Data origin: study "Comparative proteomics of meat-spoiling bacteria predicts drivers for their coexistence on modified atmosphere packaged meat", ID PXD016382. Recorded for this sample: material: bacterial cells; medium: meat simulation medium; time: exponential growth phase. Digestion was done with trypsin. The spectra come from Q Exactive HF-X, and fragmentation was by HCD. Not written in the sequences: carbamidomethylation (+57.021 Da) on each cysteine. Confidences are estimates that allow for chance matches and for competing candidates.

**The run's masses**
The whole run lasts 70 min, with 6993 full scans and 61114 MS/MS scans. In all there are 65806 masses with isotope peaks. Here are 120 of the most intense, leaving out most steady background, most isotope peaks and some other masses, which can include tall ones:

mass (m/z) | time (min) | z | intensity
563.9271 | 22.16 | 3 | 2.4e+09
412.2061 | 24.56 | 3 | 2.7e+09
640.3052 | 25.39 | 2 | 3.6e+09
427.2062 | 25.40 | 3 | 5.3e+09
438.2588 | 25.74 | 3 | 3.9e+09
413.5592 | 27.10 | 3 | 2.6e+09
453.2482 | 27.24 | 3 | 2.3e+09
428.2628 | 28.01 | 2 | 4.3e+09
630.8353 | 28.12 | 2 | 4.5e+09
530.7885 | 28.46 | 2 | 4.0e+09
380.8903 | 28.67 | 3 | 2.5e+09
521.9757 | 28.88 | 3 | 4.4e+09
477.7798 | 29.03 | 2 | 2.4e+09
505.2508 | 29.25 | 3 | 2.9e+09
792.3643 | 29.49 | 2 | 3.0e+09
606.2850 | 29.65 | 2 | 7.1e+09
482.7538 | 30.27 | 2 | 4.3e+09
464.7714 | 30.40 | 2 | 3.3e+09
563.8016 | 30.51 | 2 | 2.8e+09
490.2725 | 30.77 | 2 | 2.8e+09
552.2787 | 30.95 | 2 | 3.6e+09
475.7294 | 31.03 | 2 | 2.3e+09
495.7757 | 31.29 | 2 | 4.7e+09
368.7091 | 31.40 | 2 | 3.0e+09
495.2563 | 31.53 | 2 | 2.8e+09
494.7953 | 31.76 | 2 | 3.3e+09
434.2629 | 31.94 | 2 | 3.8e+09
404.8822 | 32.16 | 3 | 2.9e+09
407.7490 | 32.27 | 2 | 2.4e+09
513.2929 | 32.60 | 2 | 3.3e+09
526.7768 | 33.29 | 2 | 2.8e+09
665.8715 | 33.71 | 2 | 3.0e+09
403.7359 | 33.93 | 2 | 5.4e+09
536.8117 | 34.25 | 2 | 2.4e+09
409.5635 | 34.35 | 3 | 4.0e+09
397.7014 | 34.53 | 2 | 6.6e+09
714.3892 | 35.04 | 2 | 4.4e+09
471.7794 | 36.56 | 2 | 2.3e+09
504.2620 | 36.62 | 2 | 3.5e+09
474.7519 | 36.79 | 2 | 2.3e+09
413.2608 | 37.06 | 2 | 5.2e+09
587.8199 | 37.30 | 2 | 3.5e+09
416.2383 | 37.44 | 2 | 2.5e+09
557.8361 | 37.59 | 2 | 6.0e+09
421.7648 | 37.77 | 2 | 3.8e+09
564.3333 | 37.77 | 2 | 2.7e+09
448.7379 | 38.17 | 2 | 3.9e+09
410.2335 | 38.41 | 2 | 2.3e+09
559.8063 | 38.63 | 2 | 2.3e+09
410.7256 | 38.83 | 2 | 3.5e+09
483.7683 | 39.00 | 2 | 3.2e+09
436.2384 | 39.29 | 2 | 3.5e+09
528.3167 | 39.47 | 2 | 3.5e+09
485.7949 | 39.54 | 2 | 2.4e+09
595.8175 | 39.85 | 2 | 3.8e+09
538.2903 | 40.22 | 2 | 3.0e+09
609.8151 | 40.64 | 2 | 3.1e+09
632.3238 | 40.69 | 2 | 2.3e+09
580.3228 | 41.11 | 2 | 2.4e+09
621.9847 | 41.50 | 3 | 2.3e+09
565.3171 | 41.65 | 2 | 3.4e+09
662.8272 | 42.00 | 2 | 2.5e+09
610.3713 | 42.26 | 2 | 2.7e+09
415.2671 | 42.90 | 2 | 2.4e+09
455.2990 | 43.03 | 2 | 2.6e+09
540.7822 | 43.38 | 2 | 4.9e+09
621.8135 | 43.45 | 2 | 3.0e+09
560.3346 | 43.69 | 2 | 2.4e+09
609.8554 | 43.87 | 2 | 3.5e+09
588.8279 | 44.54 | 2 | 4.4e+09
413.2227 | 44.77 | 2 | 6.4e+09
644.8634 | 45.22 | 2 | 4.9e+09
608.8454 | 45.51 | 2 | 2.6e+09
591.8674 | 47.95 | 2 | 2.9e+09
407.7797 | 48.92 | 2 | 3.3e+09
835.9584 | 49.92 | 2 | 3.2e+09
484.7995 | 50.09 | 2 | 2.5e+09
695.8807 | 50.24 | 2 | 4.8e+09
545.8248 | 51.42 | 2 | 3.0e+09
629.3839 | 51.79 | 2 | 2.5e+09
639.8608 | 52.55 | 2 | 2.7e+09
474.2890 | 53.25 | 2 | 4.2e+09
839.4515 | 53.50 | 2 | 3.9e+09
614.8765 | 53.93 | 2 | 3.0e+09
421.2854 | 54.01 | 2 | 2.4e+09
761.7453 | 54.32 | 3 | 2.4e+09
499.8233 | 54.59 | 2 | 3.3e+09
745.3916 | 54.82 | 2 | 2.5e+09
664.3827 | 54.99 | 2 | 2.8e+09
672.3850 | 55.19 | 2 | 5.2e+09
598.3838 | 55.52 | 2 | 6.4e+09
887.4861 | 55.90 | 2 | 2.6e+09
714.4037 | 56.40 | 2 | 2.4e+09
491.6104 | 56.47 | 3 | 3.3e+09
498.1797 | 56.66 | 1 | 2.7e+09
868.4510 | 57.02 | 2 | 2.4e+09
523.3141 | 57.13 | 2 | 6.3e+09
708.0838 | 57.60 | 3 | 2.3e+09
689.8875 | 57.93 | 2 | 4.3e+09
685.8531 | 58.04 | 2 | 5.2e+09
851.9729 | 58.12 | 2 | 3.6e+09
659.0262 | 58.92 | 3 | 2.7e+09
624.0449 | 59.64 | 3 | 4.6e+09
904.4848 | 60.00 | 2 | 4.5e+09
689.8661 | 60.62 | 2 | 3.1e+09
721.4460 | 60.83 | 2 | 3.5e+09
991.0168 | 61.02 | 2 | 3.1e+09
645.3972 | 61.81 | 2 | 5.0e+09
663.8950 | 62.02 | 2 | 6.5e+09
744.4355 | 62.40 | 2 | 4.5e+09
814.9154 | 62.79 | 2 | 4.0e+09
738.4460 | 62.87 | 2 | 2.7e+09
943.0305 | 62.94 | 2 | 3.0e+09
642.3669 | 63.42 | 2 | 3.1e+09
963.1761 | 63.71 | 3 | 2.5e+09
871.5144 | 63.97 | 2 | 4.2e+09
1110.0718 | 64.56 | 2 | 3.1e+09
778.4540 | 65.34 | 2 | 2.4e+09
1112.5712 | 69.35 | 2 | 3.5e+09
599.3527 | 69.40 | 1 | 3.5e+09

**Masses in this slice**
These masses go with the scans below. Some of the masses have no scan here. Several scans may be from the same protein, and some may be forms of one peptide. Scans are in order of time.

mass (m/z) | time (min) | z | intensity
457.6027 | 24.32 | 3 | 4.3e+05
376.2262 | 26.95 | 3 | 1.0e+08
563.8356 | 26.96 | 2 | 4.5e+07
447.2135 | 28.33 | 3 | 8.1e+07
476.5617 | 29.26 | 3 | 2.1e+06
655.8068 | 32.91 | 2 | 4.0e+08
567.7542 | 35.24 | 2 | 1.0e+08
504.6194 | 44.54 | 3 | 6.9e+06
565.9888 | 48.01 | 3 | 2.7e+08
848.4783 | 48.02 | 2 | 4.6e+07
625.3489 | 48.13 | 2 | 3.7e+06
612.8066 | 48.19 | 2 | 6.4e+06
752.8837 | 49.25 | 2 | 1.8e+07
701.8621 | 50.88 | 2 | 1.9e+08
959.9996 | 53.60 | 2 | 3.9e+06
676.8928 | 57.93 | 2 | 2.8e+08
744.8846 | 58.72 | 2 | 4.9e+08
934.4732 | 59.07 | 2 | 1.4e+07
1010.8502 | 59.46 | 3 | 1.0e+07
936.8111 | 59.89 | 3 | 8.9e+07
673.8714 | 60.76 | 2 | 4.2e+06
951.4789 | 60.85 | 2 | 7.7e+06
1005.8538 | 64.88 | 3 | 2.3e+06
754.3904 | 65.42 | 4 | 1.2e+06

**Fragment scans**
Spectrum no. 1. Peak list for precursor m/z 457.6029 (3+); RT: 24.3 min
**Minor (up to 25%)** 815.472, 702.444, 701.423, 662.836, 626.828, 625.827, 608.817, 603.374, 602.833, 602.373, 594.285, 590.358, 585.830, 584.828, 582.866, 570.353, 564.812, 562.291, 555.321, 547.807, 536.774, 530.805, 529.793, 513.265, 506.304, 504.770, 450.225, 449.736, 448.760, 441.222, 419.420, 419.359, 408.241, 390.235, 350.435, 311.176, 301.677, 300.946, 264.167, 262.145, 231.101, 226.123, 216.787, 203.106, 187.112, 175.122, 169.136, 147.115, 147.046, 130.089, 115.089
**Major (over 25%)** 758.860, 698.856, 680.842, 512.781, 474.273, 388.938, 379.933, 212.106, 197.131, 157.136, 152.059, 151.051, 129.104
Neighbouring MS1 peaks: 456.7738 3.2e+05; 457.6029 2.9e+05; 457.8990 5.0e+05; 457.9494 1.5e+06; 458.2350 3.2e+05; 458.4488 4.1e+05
Peptide matches:
1. TEKPVPQSLKDK as its M+1 isotope (prob. 90%)
Source protein: CTP synthase (pyrG, A0A2R7ZW47)
Fragment ions: 129.104 (y1-H2O) | 130.089 (y1-NH3) | 147.115 (y1) | 187.112 (y3-NH3^2) | 203.106 (a2) | 231.101 (b2) | 262.145 (y2) | 390.235 (y3) | 408.241 (y7^2) | 506.304 (y9^2) | 555.321 (b5) | 570.353 (y10^2) | 590.358 (y5) | 815.472 (y7)

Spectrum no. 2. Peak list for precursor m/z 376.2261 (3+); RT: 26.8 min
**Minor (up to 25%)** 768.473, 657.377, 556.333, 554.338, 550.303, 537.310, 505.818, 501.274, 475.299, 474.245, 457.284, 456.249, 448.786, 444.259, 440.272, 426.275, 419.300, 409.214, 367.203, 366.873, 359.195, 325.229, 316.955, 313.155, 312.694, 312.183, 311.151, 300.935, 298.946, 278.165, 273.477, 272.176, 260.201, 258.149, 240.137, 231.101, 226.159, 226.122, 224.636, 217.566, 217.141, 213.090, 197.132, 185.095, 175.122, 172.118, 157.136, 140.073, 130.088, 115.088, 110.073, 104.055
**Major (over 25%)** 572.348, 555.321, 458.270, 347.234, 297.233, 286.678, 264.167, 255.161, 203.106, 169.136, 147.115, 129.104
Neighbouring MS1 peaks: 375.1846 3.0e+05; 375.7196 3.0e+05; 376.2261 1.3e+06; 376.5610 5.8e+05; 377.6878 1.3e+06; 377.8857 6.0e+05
Peptide matches:
1. TEKPVPQSLK (prob. 99%)
Source protein: CTP synthase (pyrG, A0A2R7ZW47)
Fragment ions: 129.104 (y1-H2O) | 130.088 (y1-NH3) | 147.115 (y1) | 203.106 (a2) | 213.090 (b2-H2O) | 231.101 (b2) | 260.201 (y2) | 278.165 (b5^2) | 286.678 (y5^2) | 313.155 (internal PQS) | 325.229 (internal KPV) | 347.234 (y3) | 359.195 (b3) | 440.272 (y8-NH3^2) | 448.786 (y8^2) | 456.249 (b4) | 457.284 (y4-H2O) | 458.270 (y4-NH3) | 475.299 (y4) | 537.310 (b5-H2O) | 554.338 (y5-H2O) | 555.321 (b5) | 572.348 (y5) | 768.473 (y7)

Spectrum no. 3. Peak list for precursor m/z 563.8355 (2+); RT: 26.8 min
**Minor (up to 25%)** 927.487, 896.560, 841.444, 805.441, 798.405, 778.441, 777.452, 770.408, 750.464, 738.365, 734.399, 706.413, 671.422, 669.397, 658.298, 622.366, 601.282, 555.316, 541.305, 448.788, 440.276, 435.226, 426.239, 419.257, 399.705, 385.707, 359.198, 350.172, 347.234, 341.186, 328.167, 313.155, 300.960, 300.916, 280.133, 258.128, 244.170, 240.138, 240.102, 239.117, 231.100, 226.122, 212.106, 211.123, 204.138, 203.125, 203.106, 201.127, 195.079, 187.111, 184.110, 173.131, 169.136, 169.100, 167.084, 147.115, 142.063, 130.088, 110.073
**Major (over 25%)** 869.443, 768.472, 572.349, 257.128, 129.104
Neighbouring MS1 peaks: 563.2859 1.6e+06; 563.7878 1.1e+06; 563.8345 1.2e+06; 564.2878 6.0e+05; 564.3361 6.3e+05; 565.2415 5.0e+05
The same neutral mass as scan 2, at another charge and at about the same time. Shared peaks include scan 2's b2, b3, b5, y1, y3, y5, y7 and y8^2.
Peptide matches:
1. TEKPVPQSLK (prob. 99%)
Source protein: CTP synthase (pyrG, A0A2R7ZW47)
Fragment ions: 129.104 (y1-H2O) | 130.088 (y1-NH3) | 147.115 (y1) | 203.106 (a2) | 231.100 (b2) | 313.155 (internal PQS) | 341.186 (b3-H2O) | 347.234 (y3) | 359.198 (b3) | 426.239 (internal PQSL) | 440.276 (y8-NH3^2) | 448.788 (y8^2) | 555.316 (b5) | 572.349 (y5) | 622.366 (internal PVPQSL) | 671.422 (y6) | 750.464 (y7-H2O) | 768.472 (y7) | 896.560 (y8)

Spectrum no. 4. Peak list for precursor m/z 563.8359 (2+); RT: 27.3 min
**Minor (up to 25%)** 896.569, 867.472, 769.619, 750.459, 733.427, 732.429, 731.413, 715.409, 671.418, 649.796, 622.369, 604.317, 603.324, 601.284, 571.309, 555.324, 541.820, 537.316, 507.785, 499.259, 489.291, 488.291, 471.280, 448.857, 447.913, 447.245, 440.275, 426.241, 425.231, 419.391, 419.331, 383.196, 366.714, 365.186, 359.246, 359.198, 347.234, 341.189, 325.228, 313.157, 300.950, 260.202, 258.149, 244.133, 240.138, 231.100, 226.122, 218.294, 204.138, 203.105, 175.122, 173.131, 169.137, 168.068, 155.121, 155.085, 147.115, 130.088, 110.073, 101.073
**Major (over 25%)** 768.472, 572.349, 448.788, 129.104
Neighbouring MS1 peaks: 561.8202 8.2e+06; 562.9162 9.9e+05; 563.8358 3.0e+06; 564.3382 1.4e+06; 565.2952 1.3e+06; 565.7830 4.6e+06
Same neutral mass as scan 2, at another charge and at about the same time. Recurring here: that scan's b3, b5, y1, y2, y3, y5, y7 and y8^2.
Peptide matches:
1. TEKPVPQSLK (prob. 99%)
Source protein: CTP synthase (pyrG, A0A2R7ZW47)
Fragment ions: 101.073 (Imm-Q) | 129.104 (y1-H2O) | 130.088 (y1-NH3) | 147.115 (y1) | 203.105 (a2) | 226.122 (internal PQ) | 231.100 (b2) | 240.138 (internal EK-H2O) | 258.149 (internal EK) | 260.202 (y2) | 313.157 (internal PQS) | 325.228 (internal KPV) | 341.189 (b3-H2O) | 347.234 (y3) | 359.198 (b3) | 425.231 (b8-H2O^2) | 426.241 (internal PQSL) | 440.275 (y8-NH3^2) | 448.788 (y8^2) | 537.316 (b5-H2O) | 555.324 (b5) | 572.349 (y5) | 622.369 (internal PVPQSL) | 671.418 (y6) | 750.459 (y7-H2O) | 768.472 (y7) | 867.472 (b8) | 896.569 (y8)

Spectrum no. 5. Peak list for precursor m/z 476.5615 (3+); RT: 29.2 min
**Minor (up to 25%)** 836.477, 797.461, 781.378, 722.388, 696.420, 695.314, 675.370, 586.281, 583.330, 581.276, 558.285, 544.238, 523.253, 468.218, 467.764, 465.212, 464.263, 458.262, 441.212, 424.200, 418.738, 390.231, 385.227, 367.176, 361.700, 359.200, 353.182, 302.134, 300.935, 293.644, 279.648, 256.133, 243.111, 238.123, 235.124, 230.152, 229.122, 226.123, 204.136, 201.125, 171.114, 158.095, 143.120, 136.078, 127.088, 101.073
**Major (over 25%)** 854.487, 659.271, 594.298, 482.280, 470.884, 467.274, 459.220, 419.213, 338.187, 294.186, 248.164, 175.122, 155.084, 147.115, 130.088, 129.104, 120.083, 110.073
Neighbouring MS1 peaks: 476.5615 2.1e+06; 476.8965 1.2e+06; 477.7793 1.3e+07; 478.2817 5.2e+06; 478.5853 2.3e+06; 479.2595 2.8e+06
Peptide matches:
1. HRYEFNNEYR (prob. 99%)
Source protein: CTP synthase (pyrG, A0A2R7ZW47)
Fragment ions: 110.073 (Imm-H) | 120.083 (Imm-F) | 136.078 (Imm-Y) | 158.095 (y1-NH3) | 175.122 (y1) | 229.122 (b3^2) | 293.644 (b4^2) | 338.187 (y2) | 367.176 (b5^2) | 424.200 (b6^2) | 470.884 (precursor-NH3^3) | 558.285 (a4) | 581.276 (y4) | 586.281 (b4) | 695.314 (y5)

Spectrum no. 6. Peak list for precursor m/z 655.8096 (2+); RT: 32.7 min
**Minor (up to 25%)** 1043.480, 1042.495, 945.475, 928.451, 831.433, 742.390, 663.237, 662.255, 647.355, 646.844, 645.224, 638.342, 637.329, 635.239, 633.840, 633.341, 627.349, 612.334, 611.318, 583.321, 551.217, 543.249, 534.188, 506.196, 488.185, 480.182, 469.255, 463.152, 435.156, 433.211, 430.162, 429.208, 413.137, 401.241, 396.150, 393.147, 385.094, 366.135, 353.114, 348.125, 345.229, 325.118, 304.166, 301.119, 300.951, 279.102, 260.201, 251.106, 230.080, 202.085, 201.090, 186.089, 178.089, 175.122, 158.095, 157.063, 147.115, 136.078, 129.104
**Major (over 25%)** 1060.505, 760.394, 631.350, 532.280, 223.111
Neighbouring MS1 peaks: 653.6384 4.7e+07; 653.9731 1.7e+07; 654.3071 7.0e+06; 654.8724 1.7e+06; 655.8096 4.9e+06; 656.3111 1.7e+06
Peptide matches:
1. SYDNAEVVEER (prob. 99%)
Source protein: CTP synthase (pyrG, A0A2R7ZW47)
Fragment ions: 136.078 (Imm-Y) | 158.095 (y1-NH3) | 175.122 (y1) | 186.089 (internal NA) | 201.090 (internal AE) | 202.085 (internal DN-CO) | 223.111 (a2) | 230.080 (internal DN) | 251.106 (b2) | 279.102 (internal YD) | 301.119 (internal DNA) | 304.166 (y2) | 348.125 (b3-H2O) | 366.135 (b3) | 393.147 (internal YDN) | 430.162 (internal DNAE) | 433.211 (y3) | 463.152 (b4-NH3) | 480.182 (b4) | 532.280 (y4) | 534.188 (b5-NH3) | 551.217 (b5) | 631.350 (y5) | 662.255 (b6-H2O) | 663.237 (b6-NH3) | 742.390 (y6-H2O) | 760.394 (y6) | 831.433 (y7) | 928.451 (y8-NH3) | 945.475 (y8) | 1042.495 (y9-H2O) | 1043.480 (y9-NH3) | 1060.505 (y9)

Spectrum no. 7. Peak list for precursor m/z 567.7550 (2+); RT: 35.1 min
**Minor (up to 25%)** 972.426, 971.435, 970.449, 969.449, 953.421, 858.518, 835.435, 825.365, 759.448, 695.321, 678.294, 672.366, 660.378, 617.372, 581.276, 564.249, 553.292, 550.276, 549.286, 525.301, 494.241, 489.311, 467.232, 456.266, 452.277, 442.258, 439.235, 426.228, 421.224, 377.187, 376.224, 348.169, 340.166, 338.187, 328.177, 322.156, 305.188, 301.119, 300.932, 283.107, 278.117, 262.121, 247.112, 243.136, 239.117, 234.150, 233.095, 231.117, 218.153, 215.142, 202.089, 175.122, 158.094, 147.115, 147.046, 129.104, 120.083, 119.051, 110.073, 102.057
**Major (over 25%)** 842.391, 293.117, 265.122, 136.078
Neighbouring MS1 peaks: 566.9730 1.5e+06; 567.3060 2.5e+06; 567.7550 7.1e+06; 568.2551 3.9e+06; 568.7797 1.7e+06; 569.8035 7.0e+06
Compared with scan 5, this peptide measures about 293.17 Da lighter. The peaks in common include scan 5's y1, y2, y4 and y5. Shifted by that mass: that scan's b4 to 293.117 (b2 here).
Peptide matches:
1. YEFNNEYR (prob. 99%)
Source protein: CTP synthase (pyrG, A0A2R7ZW47)
Fragment ions: 102.057 (Imm-E) | 120.083 (Imm-F) | 136.078 (Imm-Y) | 158.094 (y1-NH3) | 175.122 (y1) | 262.121 (internal FN) | 265.122 (a2) | 293.117 (b2) | 338.187 (y2) | 467.232 (y3) | 564.249 (y4-NH3) | 581.276 (y4) | 678.294 (y5-NH3) | 695.321 (y5) | 825.365 (y6-NH3) | 842.391 (y6) | 953.421 (y7-H2O) | 971.435 (y7)

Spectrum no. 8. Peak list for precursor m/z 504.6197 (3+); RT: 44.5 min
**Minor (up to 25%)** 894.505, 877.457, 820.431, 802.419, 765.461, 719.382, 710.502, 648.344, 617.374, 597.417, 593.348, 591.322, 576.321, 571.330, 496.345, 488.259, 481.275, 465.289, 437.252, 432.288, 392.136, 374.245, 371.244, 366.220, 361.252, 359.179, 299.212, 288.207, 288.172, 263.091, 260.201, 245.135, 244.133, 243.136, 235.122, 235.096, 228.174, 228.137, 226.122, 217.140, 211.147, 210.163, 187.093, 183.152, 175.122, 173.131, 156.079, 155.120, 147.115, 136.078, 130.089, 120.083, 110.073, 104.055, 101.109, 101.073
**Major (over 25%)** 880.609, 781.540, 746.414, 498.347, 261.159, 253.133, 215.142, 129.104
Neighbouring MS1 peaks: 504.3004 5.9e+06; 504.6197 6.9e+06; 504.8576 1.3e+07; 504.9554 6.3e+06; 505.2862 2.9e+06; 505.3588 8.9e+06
Peptide matches:
1. KGEYLGATVQVIPH (prob. 99%)
Source protein: CTP synthase (pyrG, A0A2R7ZW47)
Fragment ions: 101.073 (Imm-Q) | 101.109 (a1) | 110.073 (Imm-H) | 136.078 (Imm-Y) | 156.079 (y1) | 235.122 (y2-H2O) | 253.133 (y2) | 366.220 (y3) | 465.289 (y4) | 576.321 (y5-NH3) | 591.322 (b5) | 593.348 (y5) | 648.344 (b6) | 719.382 (b7) | 802.419 (b8-H2O) | 820.431 (b8)

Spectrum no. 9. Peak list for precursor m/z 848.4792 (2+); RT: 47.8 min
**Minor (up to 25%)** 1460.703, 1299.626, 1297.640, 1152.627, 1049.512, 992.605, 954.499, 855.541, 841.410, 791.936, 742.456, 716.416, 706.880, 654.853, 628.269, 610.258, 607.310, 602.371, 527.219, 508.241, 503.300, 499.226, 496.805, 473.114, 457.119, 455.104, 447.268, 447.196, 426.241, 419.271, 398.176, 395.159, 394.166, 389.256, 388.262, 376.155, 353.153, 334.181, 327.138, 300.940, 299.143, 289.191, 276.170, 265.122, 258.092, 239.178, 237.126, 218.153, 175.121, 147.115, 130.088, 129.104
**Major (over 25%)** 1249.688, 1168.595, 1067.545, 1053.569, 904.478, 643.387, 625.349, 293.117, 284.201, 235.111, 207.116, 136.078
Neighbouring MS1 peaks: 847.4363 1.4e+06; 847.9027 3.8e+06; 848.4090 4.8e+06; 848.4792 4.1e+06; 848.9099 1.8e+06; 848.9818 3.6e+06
Peptide matches:
1. LGLYPCHLVPGTVAAK (prob. 99%)
Source protein: CTP synthase (pyrG, A0A2R7ZW47)
Fragment ions: 129.104 (y1-H2O) | 130.088 (y1-NH3) | 136.078 (Imm-Y) | 147.115 (y1) | 218.153 (y2) | 284.201 (b3) | 289.191 (y3) | 334.181 (internal GLY) | 388.262 (y4) | 419.271 (y9-H2O^2) | 426.241 (internal PGTVA) | 447.268 (b4) | 496.805 (y10^2) | 508.241 (internal PCHL) | 607.310 (internal PCHLV) | 625.349 (y12^2) | 643.387 (y7) | 654.853 (b12^2) | 706.880 (y13^2) | 742.456 (y8) | 791.936 (y15^2) | 841.410 (b7) | 855.541 (y9) | 954.499 (b8) | 992.605 (y10) | 1053.569 (b9) | 1152.627 (y11) | 1249.688 (y12)
Another precursor seems to contribute: AYYETYGMNVNITR (2+), giving 175.121 (y1) | 235.111 (b2) | 276.170 (y2) | 389.256 (y3) | 398.176 (b3) | 503.300 (y4) | 527.219 (b4) | 602.371 (y5) | 628.269 (b5) | 716.416 (y6) | 904.478 (y8) | 1067.545 (y9) | 1168.595 (y10) | 1297.640 (y11) | 1460.703 (y12)

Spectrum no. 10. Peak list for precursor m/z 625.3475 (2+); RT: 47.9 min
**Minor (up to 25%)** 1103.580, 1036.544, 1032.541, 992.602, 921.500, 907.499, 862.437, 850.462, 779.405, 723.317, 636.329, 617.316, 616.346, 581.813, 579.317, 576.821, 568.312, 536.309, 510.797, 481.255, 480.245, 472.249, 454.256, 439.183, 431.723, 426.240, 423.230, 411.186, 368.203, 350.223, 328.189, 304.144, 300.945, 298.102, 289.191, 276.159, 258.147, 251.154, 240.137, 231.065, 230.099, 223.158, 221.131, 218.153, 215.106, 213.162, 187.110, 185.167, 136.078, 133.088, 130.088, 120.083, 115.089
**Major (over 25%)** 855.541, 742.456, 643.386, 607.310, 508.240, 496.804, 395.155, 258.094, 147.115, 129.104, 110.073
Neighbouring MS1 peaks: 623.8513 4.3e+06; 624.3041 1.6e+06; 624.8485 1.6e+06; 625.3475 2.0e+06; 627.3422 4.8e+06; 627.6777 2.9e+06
Compared with scan 9, the neutral mass is about 446.26 Da lighter. The peaks in common include scan 9's y1, y2, y3, y7, y8, y9, y10 and y10^2. Shifted by that mass, divided by the ion's charge: scan 9's b7 to 395.155 (b3 here), b8 to 508.240 (b4 here), b9 to 607.310 (b5 here), b12^2 to 431.723 (b8^2 here).
Peptide matches:
1. PCHLVPGTVAAK (prob. 99%)
Source protein: CTP synthase (pyrG, A0A2R7ZW47)
Fragment ions: 110.073 (Imm-H) | 129.104 (y1-H2O) | 130.088 (y1-NH3) | 147.115 (y1) | 185.167 (internal LV-CO) | 213.162 (internal LV) | 218.153 (y2) | 223.158 (internal HL-CO) | 230.099 (a2) | 240.137 (internal GTV-H2O) | 251.154 (internal HL) | 258.094 (b2) | 258.147 (internal GTV) | 289.191 (y3) | 298.102 (internal CH) | 350.223 (internal HLV) | 395.155 (b3) | 411.186 (internal CHL) | 426.240 (internal PGTVA) | 431.723 (b8^2) | 472.249 (b9-H2O^2) | 480.245 (a4) | 481.255 (b9^2) | 496.804 (y10^2) | 508.240 (b4) | 568.312 (y11-NH3^2) | 576.821 (y11^2) | 579.317 (a5) | 607.310 (b5) | 616.346 (precursor-H2O^2) | 643.386 (y7) | 742.456 (y8) | 855.541 (y9) | 862.437 (b8) | 992.602 (y10) | 1032.541 (b10) | 1103.580 (b11)

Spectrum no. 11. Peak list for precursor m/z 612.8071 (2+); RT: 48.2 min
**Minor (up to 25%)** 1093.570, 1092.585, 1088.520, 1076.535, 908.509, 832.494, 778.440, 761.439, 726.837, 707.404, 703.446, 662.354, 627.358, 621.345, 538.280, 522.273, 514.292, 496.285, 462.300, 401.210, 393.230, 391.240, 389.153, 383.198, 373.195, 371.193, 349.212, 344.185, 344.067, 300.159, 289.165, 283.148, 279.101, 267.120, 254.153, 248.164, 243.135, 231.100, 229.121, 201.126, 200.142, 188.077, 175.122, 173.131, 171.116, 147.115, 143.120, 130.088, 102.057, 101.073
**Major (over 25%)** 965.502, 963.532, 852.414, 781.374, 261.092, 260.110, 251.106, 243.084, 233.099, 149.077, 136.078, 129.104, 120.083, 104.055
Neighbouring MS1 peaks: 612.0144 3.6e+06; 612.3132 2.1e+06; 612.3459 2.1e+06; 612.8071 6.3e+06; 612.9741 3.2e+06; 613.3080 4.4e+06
Peptide matches:
1. MQLACVEFAR (prob. 99%)
Source protein: CTP synthase (pyrG, A0A2R7ZW47)
Fragment ions: 101.073 (Imm-Q) | 102.057 (Imm-E) | 104.055 (Imm-M) | 120.083 (Imm-F) | 175.122 (y1) | 201.126 (internal VE-CO) | 229.121 (internal VE) | 243.084 (b2-NH3) | 260.110 (b2) | 373.195 (b3) | 389.153 (internal CVE) | 393.230 (y3) | 522.273 (y4) | 538.280 (y9-H2O^2) | 621.345 (y5) | 781.374 (y6) | 852.414 (y7) | 965.502 (y8) | 1076.535 (y9-NH3) | 1093.570 (y9)

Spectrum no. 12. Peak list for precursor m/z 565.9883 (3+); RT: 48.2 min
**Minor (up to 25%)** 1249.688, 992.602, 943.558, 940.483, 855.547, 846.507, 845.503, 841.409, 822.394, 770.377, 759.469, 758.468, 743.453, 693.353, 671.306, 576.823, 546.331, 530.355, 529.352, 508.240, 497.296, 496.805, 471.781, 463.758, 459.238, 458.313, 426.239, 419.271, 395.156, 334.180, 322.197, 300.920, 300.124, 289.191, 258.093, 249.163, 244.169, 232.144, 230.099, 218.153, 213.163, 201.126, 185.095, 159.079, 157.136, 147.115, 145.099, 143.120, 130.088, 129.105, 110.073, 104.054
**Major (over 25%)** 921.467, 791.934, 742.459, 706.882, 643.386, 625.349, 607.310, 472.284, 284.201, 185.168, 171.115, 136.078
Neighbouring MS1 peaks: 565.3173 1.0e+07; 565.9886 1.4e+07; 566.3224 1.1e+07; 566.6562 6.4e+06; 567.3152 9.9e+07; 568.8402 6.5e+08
The same neutral mass as scan 9, in a different charge state and at about the same time. Shared peaks include scan 9's y8, y9, y10, y10^2, y12, y12^2, y13^2 and y15^2.
Peptide matches:
1. LGLYPCHLVPGTVAAK (prob. 99%)
Source protein: CTP synthase (pyrG, A0A2R7ZW47)
Fragment ions: 110.073 (Imm-H) | 129.105 (y1-H2O) | 130.088 (y1-NH3) | 136.078 (Imm-Y) | 143.120 (a2) | 145.099 (y3^2) | 147.115 (y1) | 159.079 (internal GT) | 171.115 (b2) | 185.168 (internal LV-CO) | 201.126 (y2-NH3) | 213.163 (internal LV) | 218.153 (y2) | 230.099 (internal PC-CO) | 258.093 (internal PC) | 284.201 (b3) | 289.191 (y3) | 322.197 (y7^2) | 334.180 (internal GLY) | 395.156 (internal PCH) | 419.271 (y9-H2O^2) | 426.239 (internal PGTVA) | 472.284 (y5-NH3) | 496.805 (y10^2) | 508.240 (internal PCHL) | 546.331 (y6) | 576.823 (y11^2) | 607.310 (internal PCHLV) | 625.349 (y12^2) | 643.386 (y7) | 706.882 (y13^2) | 742.459 (y8) | 791.934 (y15^2) | 841.409 (b7) | 855.547 (y9) | 992.602 (y10) | 1249.688 (y12)

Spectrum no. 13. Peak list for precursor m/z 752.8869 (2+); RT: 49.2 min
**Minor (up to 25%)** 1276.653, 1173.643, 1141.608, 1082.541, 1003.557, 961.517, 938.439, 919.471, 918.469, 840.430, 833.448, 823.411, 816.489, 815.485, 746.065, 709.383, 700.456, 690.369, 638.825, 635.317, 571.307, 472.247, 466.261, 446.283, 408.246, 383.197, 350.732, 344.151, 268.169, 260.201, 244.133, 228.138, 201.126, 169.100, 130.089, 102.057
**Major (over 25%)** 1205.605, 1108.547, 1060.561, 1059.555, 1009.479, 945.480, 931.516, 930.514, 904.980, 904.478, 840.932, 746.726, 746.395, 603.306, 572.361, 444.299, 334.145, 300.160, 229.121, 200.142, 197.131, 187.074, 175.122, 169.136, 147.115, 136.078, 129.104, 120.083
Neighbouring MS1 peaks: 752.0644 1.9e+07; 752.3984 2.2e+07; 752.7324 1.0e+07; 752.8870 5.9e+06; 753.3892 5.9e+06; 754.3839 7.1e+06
Peptide matches:
1. LDAPVADM[Oxidation]TEWIK (prob. 90%)
Source protein: CTP synthase (pyrG, A0A2R7ZW47)
Fragment ions: 102.057 (Imm-E) | 129.104 (y1-H2O) | 130.089 (y1-NH3) | 147.115 (y1) | 201.126 (a2) | 229.121 (b2) | 260.201 (y2) | 268.169 (internal APV) | 300.160 (b3) | 383.197 (internal DAPV) | 446.283 (y3) | 571.307 (y10-CH4SO^2) | 603.306 (y10^2) | 638.825 (y11^2) | 823.411 (y6) | 938.439 (y7) | 945.480 (y8-CH4SO) | 1009.479 (y8) | 1108.547 (y9) | 1141.608 (y10-CH4SO) | 1205.605 (y10) | 1276.653 (y11)
Another precursor seems to contribute: EGFIKDVEYIEDDKQGVIR (3+), giving 175.122 (y1) | 187.074 (b2) | 334.145 (b3) | 444.299 (y4) | 572.361 (y5) | 700.456 (y6) | 815.485 (y7) | 918.469 (b8) | 930.514 (y8) | 1059.555 (y9)

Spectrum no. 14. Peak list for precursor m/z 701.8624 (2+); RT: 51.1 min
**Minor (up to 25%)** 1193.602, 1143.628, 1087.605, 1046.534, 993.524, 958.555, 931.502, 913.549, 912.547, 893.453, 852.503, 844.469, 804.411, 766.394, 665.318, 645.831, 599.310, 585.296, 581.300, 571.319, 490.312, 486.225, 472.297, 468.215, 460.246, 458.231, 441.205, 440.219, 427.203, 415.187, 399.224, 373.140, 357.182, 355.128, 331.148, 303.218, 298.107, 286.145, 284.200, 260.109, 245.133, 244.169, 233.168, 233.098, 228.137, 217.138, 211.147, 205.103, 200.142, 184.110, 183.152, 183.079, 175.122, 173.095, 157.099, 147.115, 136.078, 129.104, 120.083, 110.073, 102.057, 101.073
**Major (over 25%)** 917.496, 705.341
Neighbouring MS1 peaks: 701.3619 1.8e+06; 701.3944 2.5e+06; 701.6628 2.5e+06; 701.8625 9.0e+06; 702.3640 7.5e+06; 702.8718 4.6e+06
Peptide matches:
1. EADGILVPGGFGDR (prob. 90%)
Source protein: CTP synthase (pyrG, A0A2R7ZW47)
Fragment ions: 102.057 (a1) | 120.083 (Imm-F) | 173.095 (a2) | 175.122 (y1) | 183.079 (b2-H2O) | 284.200 (internal GIL) | 286.145 (internal DGI) | 298.107 (b3-H2O) | 355.128 (b4-H2O) | 357.182 (internal ADGI) | 373.140 (b4) | 458.231 (a5) | 468.215 (b5-H2O) | 486.225 (b5) | 571.319 (a6) | 581.300 (b6-H2O) | 599.310 (b6) | 705.341 (y7) | 804.411 (y8) | 917.496 (y9) | 1087.605 (y11)

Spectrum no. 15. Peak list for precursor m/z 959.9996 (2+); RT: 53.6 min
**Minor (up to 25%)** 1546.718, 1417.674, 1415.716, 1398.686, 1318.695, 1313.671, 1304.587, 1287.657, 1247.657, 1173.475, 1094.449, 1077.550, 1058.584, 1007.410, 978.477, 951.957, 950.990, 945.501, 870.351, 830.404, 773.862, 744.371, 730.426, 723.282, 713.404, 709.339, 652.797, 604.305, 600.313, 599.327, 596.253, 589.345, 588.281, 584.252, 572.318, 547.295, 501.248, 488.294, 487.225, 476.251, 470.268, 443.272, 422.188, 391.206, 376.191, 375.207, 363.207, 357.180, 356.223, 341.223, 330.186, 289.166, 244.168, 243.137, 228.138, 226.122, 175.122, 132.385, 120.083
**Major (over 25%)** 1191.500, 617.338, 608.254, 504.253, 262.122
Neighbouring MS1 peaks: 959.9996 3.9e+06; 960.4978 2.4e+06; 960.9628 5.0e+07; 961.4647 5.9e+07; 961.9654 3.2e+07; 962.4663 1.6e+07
Peptide matches:
1. QTLEEAGLVFSGVSPDNR (prob. 90%)
Source protein: CTP synthase (pyrG, A0A2R7ZW47)
Fragment ions: 120.083 (Imm-F) | 175.122 (y1) | 289.166 (y2) | 501.248 (y4) | 588.281 (y5) | 744.371 (y7) | 950.990 (precursor-H2O^2) | 978.477 (y9) | 1077.550 (y10) | 1247.657 (y12) | 1318.695 (y13)

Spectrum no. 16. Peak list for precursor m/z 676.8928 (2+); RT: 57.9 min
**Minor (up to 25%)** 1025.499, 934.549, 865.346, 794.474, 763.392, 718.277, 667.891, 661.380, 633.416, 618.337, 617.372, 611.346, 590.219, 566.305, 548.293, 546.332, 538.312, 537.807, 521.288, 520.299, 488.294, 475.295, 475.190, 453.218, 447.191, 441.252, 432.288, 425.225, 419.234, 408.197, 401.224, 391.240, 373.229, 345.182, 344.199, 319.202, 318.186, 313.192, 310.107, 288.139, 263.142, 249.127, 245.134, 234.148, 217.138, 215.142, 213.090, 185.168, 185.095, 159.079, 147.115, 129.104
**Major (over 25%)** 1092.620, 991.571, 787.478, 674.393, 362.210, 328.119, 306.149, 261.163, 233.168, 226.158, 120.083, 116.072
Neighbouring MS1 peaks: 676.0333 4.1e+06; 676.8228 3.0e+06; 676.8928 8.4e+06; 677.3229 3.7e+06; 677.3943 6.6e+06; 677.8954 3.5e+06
Peptide matches:
1. LFTGFIGAALQSK (prob. 99%)
Source protein: CTP synthase (pyrG, A0A2R7ZW47)
Fragment ions: 120.083 (Imm-F) | 129.104 (y1-H2O) | 147.115 (y1) | 159.079 (internal TG) | 233.168 (a2) | 234.148 (y2) | 249.127 (internal FT) | 261.163 (b2) | 288.139 (internal FTG-H2O) | 306.149 (internal FTG) | 313.192 (internal ALQ) | 318.186 (internal GFI) | 344.199 (b3-H2O) | 345.182 (y3-NH3) | 362.210 (b3) | 401.224 (b4-H2O) | 419.234 (b4) | 453.218 (internal FTGF) | 475.295 (y4) | 537.807 (y11-H2O^2) | 538.312 (a5) | 546.332 (y5) | 548.293 (b5-H2O) | 566.305 (b5) | 611.346 (y12-H2O^2) | 617.372 (y6) | 661.380 (b6-H2O) | 667.891 (precursor-H2O^2) | 674.393 (y7) | 787.478 (y8) | 934.549 (y9) | 991.571 (b10) | 1092.620 (y11)
Another precursor seems to contribute: DPDFDQFPKFP (2+), giving 116.072 (y1) | 213.090 (b2) | 263.142 (y2) | 328.119 (b3) | 391.240 (y3) | 475.190 (b4) | 488.294 (y4) | 590.219 (b5) | 718.277 (b6) | 865.346 (b7)

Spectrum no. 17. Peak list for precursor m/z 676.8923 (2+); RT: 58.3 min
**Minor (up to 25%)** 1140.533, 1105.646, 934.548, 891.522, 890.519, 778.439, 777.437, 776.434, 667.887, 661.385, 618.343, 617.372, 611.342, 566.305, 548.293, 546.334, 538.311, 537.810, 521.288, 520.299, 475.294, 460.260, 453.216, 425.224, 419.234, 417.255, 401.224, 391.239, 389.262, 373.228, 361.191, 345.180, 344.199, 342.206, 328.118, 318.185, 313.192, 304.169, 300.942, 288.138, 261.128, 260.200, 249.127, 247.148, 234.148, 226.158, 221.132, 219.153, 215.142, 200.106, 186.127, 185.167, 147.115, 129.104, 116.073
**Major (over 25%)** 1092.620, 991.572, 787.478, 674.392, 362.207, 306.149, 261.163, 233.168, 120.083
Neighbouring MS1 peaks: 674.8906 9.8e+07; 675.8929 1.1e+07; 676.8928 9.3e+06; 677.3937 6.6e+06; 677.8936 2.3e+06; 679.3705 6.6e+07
The same precursor as scan 16 and at about the same time. Shared peaks include that scan's y2, y4, y5, y6, y7, y8, y9 and y11.
Peptide matches:
1. LFTGFIGAALQSK (prob. 99%)
Source protein: CTP synthase (pyrG, A0A2R7ZW47)
Fragment ions: 120.083 (Imm-F) | 129.104 (y1-H2O) | 147.115 (y1) | 200.106 (internal GAA) | 221.132 (internal FT-CO) | 233.168 (a2) | 234.148 (y2) | 249.127 (internal FT) | 261.163 (b2) | 288.138 (internal FTG-H2O) | 306.149 (internal FTG) | 313.192 (internal ALQ) | 318.185 (internal GFI) | 344.199 (b3-H2O) | 345.180 (y3-NH3) | 391.239 (a4) | 401.224 (b4-H2O) | 419.234 (b4) | 475.294 (y4) | 537.810 (y11-H2O^2) | 538.311 (a5) | 546.334 (y5) | 548.293 (b5-H2O) | 566.305 (b5) | 611.342 (y12-H2O^2) | 617.372 (y6) | 661.385 (b6-H2O) | 667.887 (precursor-H2O^2) | 674.392 (y7) | 787.478 (y8) | 934.548 (y9) | 991.572 (b10) | 1092.620 (y11)

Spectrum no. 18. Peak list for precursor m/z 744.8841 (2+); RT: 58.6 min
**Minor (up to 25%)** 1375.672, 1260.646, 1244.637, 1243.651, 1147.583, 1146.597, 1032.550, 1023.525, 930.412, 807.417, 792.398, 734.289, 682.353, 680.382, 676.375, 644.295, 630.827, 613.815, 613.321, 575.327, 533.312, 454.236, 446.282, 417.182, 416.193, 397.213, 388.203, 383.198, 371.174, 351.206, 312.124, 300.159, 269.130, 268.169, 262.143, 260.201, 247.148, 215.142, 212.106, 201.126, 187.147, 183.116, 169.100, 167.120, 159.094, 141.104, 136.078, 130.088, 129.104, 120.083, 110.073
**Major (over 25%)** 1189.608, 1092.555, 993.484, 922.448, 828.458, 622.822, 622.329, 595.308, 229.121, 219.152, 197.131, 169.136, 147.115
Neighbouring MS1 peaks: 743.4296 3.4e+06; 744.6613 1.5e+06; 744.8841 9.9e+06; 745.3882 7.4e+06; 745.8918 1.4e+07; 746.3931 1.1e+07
Relative to scan 13, the neutral mass is about 16.01 Da lighter. Recurring here: that scan's b2, b3, y1, y2 and y3. Moved by the same mass: scan 13's y6 to 807.417, y7 to 922.448, y8 to 993.484, y9 to 1092.555, y10 to 1189.608.
Peptide matches:
1. LDAPVADMTEWIK (prob. 99%)
Source protein: CTP synthase (pyrG, A0A2R7ZW47)
Fragment ions: 129.104 (y1-H2O) | 130.088 (y1-NH3) | 141.104 (internal AP-CO) | 147.115 (y1) | 159.094 (Imm-W) | 169.100 (internal AP) | 169.136 (internal PV-CO) | 197.131 (internal PV) | 201.126 (a2) | 229.121 (b2) | 260.201 (y2) | 268.169 (internal APV) | 300.159 (b3) | 383.198 (internal DAPV) | 397.213 (b4) | 417.182 (internal TEW) | 446.282 (y3) | 575.327 (y4) | 595.308 (y10^2) | 630.827 (y11^2) | 676.375 (y5) | 682.353 (b7) | 807.417 (y6) | 922.448 (y7) | 993.484 (y8) | 1092.555 (y9) | 1189.608 (y10) | 1260.646 (y11) | 1375.672 (y12)
Another precursor seems to contribute: VFPNGFPQDLLDK (2+), giving 247.148 (b2) | 262.143 (y2) | 828.458 (y7) | 1032.550 (y9) | 1146.597 (y10) | 1243.651 (y11)

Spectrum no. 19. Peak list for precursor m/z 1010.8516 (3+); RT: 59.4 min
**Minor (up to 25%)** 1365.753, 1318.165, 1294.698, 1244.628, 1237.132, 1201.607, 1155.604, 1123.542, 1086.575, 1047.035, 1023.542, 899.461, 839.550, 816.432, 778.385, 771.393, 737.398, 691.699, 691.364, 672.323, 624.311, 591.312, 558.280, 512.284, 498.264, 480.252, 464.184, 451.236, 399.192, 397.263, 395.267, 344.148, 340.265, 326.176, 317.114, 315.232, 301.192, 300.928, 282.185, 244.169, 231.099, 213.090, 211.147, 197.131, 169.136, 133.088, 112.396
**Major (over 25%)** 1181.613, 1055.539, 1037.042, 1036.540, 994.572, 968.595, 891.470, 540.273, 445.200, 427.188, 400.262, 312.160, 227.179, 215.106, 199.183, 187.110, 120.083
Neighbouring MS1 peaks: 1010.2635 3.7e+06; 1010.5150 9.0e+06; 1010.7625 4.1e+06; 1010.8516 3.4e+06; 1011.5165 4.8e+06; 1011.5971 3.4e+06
Peptide matches:
1. DVETLYSIPLALQAQNM[Oxidation]DQIVCDHLK (prob. 90%)
Source protein: CTP synthase (pyrG, A0A2R7ZW47)
Fragment ions: 187.110 (a2) | 215.106 (b2) | 282.185 (internal PLA) | 344.148 (b3) | 397.263 (y3) | 427.188 (b4-H2O) | 445.200 (b4) | 498.264 (y8-NH3^2) | 512.284 (y4) | 540.273 (b5-H2O) | 558.280 (b5) | 672.323 (y5) | 771.393 (y6) | 1023.542 (y18-CH4SO^2) | 1047.035 (y18-NH3^2) | 1055.539 (y18^2) | 1155.604 (y20^2) | 1237.132 (y21^2)

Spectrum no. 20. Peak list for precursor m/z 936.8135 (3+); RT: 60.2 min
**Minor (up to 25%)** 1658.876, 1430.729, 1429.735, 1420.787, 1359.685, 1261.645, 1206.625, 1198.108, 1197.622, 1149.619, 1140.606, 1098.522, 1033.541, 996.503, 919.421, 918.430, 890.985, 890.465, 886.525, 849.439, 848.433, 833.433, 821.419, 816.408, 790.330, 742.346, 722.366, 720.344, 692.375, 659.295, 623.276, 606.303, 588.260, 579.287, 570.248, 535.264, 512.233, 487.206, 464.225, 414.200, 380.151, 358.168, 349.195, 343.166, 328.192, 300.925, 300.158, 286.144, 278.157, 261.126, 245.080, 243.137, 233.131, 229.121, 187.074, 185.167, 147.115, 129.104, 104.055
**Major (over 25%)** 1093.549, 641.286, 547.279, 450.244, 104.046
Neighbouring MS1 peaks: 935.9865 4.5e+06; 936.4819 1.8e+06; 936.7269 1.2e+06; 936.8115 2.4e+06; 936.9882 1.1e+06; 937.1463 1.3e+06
Peptide matches:
1. ADVGADNVMYIHTTLIPYLNAAGEMK as its M+1 isotope (prob. 99%)
Source protein: CTP synthase (pyrG, A0A2R7ZW47)
Fragment ions: 104.055 (Imm-M) | 129.104 (y1-H2O) | 147.115 (y1) | 187.074 (b2) | 261.126 (y2-NH3) | 278.157 (y2) | 286.144 (b3) | 343.166 (b4) | 414.200 (b5) | 464.225 (y4) | 535.264 (y5) | 547.279 (y10^2) | 606.303 (y6) | 720.344 (y7) | 742.346 (b8) | 816.408 (y8-NH3) | 833.433 (y8) | 996.503 (y9) | 1033.541 (y18^2) | 1093.549 (y10) | 1197.622 (y21^2) | 1206.625 (y11) | 1261.645 (y23^2) | 1359.685 (y25-H2O^2) | 1420.787 (y13) | 1658.876 (y15)

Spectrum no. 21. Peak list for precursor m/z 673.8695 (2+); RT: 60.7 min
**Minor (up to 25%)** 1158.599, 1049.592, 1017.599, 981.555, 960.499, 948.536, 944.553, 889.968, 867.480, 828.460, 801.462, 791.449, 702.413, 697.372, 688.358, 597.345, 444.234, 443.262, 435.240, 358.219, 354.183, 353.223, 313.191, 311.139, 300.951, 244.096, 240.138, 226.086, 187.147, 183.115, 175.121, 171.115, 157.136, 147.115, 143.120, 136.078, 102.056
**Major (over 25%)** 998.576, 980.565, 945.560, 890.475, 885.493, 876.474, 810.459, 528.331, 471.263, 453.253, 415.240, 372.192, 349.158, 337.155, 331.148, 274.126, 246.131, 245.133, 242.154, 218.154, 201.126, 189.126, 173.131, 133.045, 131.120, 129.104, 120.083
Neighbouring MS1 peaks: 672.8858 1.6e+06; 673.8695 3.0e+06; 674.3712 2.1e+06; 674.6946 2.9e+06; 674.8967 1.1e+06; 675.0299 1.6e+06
Peptide matches:
1. ENKVPFLGICLG (prob. 99%)
Source protein: CTP synthase (pyrG, A0A2R7ZW47)
Fragment ions: 102.056 (a1) | 120.083 (Imm-F) | 133.045 (Imm-C(cam)) | 171.115 (y2-H2O) | 189.126 (y2) | 226.086 (b2-H2O) | 244.096 (b2) | 331.148 (y3-H2O) | 349.158 (y3) | 354.183 (b3-H2O) | 358.219 (internal PFL) | 372.192 (b3) | 415.240 (internal PFLG) | 444.234 (y4-H2O) | 453.253 (b4-H2O) | 471.263 (b4) | 688.358 (internal PFLGIC) | 697.372 (b6-H2O) | 810.459 (b7-H2O) | 867.480 (b8-H2O) | 876.474 (y8) | 885.493 (b8) | 980.565 (b9-H2O) | 981.555 (b9-NH3) | 998.576 (b9) | 1158.599 (b10)

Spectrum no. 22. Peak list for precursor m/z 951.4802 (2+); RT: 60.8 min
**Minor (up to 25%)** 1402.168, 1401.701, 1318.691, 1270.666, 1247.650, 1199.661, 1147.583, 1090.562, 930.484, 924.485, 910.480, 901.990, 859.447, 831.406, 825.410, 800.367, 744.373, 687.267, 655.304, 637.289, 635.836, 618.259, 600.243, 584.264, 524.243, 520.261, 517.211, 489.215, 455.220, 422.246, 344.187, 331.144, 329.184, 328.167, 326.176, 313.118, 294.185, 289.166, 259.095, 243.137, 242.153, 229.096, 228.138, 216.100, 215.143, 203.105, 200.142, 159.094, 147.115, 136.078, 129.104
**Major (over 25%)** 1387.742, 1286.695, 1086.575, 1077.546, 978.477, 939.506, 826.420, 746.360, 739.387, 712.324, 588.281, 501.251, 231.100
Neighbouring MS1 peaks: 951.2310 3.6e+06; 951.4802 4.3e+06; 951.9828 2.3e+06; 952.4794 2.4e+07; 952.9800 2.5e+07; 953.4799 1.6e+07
Against scan 15, this peptide measures about 17.04 Da lighter. The peaks in common include scan 15's y2, y4, y5, y7, y9, y10, y12 and y13.
Peptide matches:
1. [Gln->pyro-Glu]-QTLEEAGLVFSGVSPDNR (prob. 99%)
Source protein: CTP synthase (pyrG, A0A2R7ZW47)
Fragment ions: 242.153 (internal AGL) | 289.166 (y2) | 326.176 (b3) | 344.187 (internal TLE) | 455.220 (b4) | 501.251 (y4) | 584.264 (b5) | 588.281 (y5) | 637.289 (b6-H2O) | 655.304 (b6) | 712.324 (b7) | 744.373 (y7) | 825.410 (b8) | 831.406 (y8) | 924.485 (b9) | 978.477 (y9) | 1077.546 (y10) | 1247.650 (y12) | 1318.691 (y13) | 1401.701 (b14)
Another precursor seems to contribute: ADSGWTSIFISPGYQFK (2+), giving 147.115 (y1) | 294.185 (y2) | 422.246 (y3) | 517.211 (b5) | 618.259 (b6) | 739.387 (y6) | 826.420 (y7) | 939.506 (y8) | 1086.575 (y9) | 1199.661 (y10) | 1286.695 (y11) | 1387.742 (y12)

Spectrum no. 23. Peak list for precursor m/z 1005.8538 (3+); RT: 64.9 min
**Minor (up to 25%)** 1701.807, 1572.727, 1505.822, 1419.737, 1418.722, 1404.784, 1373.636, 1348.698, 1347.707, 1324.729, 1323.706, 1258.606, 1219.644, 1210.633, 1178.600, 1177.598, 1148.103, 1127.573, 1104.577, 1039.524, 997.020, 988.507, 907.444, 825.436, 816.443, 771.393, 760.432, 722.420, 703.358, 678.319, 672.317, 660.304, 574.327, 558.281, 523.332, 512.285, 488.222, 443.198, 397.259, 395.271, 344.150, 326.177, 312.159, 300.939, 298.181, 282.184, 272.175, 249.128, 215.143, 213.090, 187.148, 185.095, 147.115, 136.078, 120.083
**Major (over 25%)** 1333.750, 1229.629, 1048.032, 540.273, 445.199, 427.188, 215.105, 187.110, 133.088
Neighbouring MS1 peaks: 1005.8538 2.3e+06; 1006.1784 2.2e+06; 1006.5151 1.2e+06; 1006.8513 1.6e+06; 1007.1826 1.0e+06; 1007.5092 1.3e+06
Compared with scan 19, this peptide measures about 14.99 Da lighter. Recurring here: scan 19's b2, b3, b4, b5, y3, y4, y5 and y6. Moved by the same mass, divided by the ion's charge: scan 19's y18^2 to 1048.032, y20^2 to 1148.103, y21^2 to 1229.629.
Peptide matches:
1. DVETLYSIPLALQAQN[Deamidated]MDQIVCDHLK (prob. 90%)
Source protein: CTP synthase (pyrG, A0A2R7ZW47)
Fragment ions: 136.078 (Imm-Y) | 147.115 (y1) | 187.110 (a2) | 187.148 (internal TL-CO) | 215.105 (b2) | 215.143 (internal TL) | 282.184 (internal PLA) | 298.181 (internal SIP) | 344.150 (b3) | 395.271 (internal IPLA) | 397.259 (y3) | 427.188 (b4-H2O) | 445.199 (b4) | 488.222 (internal MDQI) | 512.285 (y4) | 523.332 (internal PLALQ) | 540.273 (b5-H2O) | 558.281 (b5) | 672.317 (y5) | 678.319 (y11-H2O^2) | 771.393 (y6) | 907.444 (y15^2) | 1039.524 (y18-NH3^2) | 1048.032 (y18^2) | 1104.577 (y19^2) | 1127.573 (y9) | 1148.103 (y20^2) | 1229.629 (y21^2) | 1258.606 (y10) | 1373.636 (y11) | 1572.727 (y13)

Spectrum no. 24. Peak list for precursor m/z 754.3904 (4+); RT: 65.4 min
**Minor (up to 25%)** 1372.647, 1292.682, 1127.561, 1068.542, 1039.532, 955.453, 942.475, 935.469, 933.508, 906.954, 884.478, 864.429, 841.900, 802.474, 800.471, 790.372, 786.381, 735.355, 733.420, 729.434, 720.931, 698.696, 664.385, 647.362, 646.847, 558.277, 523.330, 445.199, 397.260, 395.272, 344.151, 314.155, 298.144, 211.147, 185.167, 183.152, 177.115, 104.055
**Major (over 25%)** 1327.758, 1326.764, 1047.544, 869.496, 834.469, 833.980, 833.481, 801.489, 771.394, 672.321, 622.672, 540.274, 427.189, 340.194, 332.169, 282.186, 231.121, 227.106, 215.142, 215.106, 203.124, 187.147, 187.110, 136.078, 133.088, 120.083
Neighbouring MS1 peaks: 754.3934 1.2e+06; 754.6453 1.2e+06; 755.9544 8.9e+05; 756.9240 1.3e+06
Against scan 23, the neutral mass is about 1.01 Da lighter. The peaks in common include scan 23's b2, b3, b4, b5, y3, y5, y6 and y9. Shifted by that mass, divided by the ion's charge: that scan's y11 to 1372.647, y15^2 to 906.954, y18^2 to 1047.544.
Peptide matches:
1. DVETLYSIPLALQAQNMDQIVCDHLK (prob. 99%)
Source protein: CTP synthase (pyrG, A0A2R7ZW47)
Fragment ions: 104.055 (Imm-M) | 136.078 (Imm-Y) | 187.110 (a2) | 215.106 (b2) | 282.186 (internal PLA) | 344.151 (b3) | 395.272 (internal IPLA) | 397.260 (y3) | 427.189 (b4-H2O) | 445.199 (b4) | 523.330 (internal PLALQ) | 540.274 (b5-H2O) | 558.277 (b5) | 672.321 (y5) | 698.696 (y18^3) | 771.394 (y6) | 786.381 (y13^2) | 790.372 (b7-H2O) | 841.900 (y14-NH3^2) | 884.478 (y7) | 906.954 (y15^2) | 942.475 (y16^2) | 1047.544 (y18^2) | 1127.561 (y9) | 1372.647 (y11)

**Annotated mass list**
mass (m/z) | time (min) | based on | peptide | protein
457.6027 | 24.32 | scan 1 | TEKPVPQSLKDK as its M+1 isotope | pyrG
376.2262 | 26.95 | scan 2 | TEKPVPQSLK | pyrG
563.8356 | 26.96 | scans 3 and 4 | TEKPVPQSLK | pyrG
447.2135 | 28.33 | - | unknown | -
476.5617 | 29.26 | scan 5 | HRYEFNNEYR | pyrG
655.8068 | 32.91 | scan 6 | SYDNAEVVEER | pyrG
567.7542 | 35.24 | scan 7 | YEFNNEYR | pyrG
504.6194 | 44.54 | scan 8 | KGEYLGATVQVIPH | pyrG
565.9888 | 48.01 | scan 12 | LGLYPCHLVPGTVAAK | pyrG
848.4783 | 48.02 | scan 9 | LGLYPCHLVPGTVAAK | pyrG
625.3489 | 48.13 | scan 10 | PCHLVPGTVAAK | pyrG
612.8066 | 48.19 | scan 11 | MQLACVEFAR | pyrG
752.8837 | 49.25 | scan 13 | LDAPVADM[Oxidation]TEWIK | pyrG
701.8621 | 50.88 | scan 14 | EADGILVPGGFGDR | pyrG
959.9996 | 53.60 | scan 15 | QTLEEAGLVFSGVSPDNR | pyrG
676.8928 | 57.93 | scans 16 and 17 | LFTGFIGAALQSK | pyrG
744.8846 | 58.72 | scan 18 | LDAPVADMTEWIK | pyrG
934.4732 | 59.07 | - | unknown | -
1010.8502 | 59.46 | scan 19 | DVETLYSIPLALQAQNM[Oxidation]DQIVCDHLK | pyrG
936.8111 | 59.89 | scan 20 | ADVGADNVMYIHTTLIPYLNAAGEMK as its M+1 isotope | pyrG
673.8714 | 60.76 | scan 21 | ENKVPFLGICLG | pyrG
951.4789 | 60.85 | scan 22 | [Gln->pyro-Glu]-QTLEEAGLVFSGVSPDNR | pyrG
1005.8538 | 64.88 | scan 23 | DVETLYSIPLALQAQN[Deamidated]MDQIVCDHLK | pyrG
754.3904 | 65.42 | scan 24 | DVETLYSIPLALQAQNMDQIVCDHLK | pyrG

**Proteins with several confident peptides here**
- Scans 1, 2, 3, 4, 5, 6, 7, 8, 9, 10, 11, 12, 13, 14, 15, 16, 17, 18, 19, 20, 21, 22, 23 and 24: 16 peptides of CTP synthase (pyrG, A0A2R7ZW47). These scans cover residues 104-117, 163-188, 213-224, 241-279, 345-358, 372-393, 433-459, 462-489 and 521-533 of its 533 residues.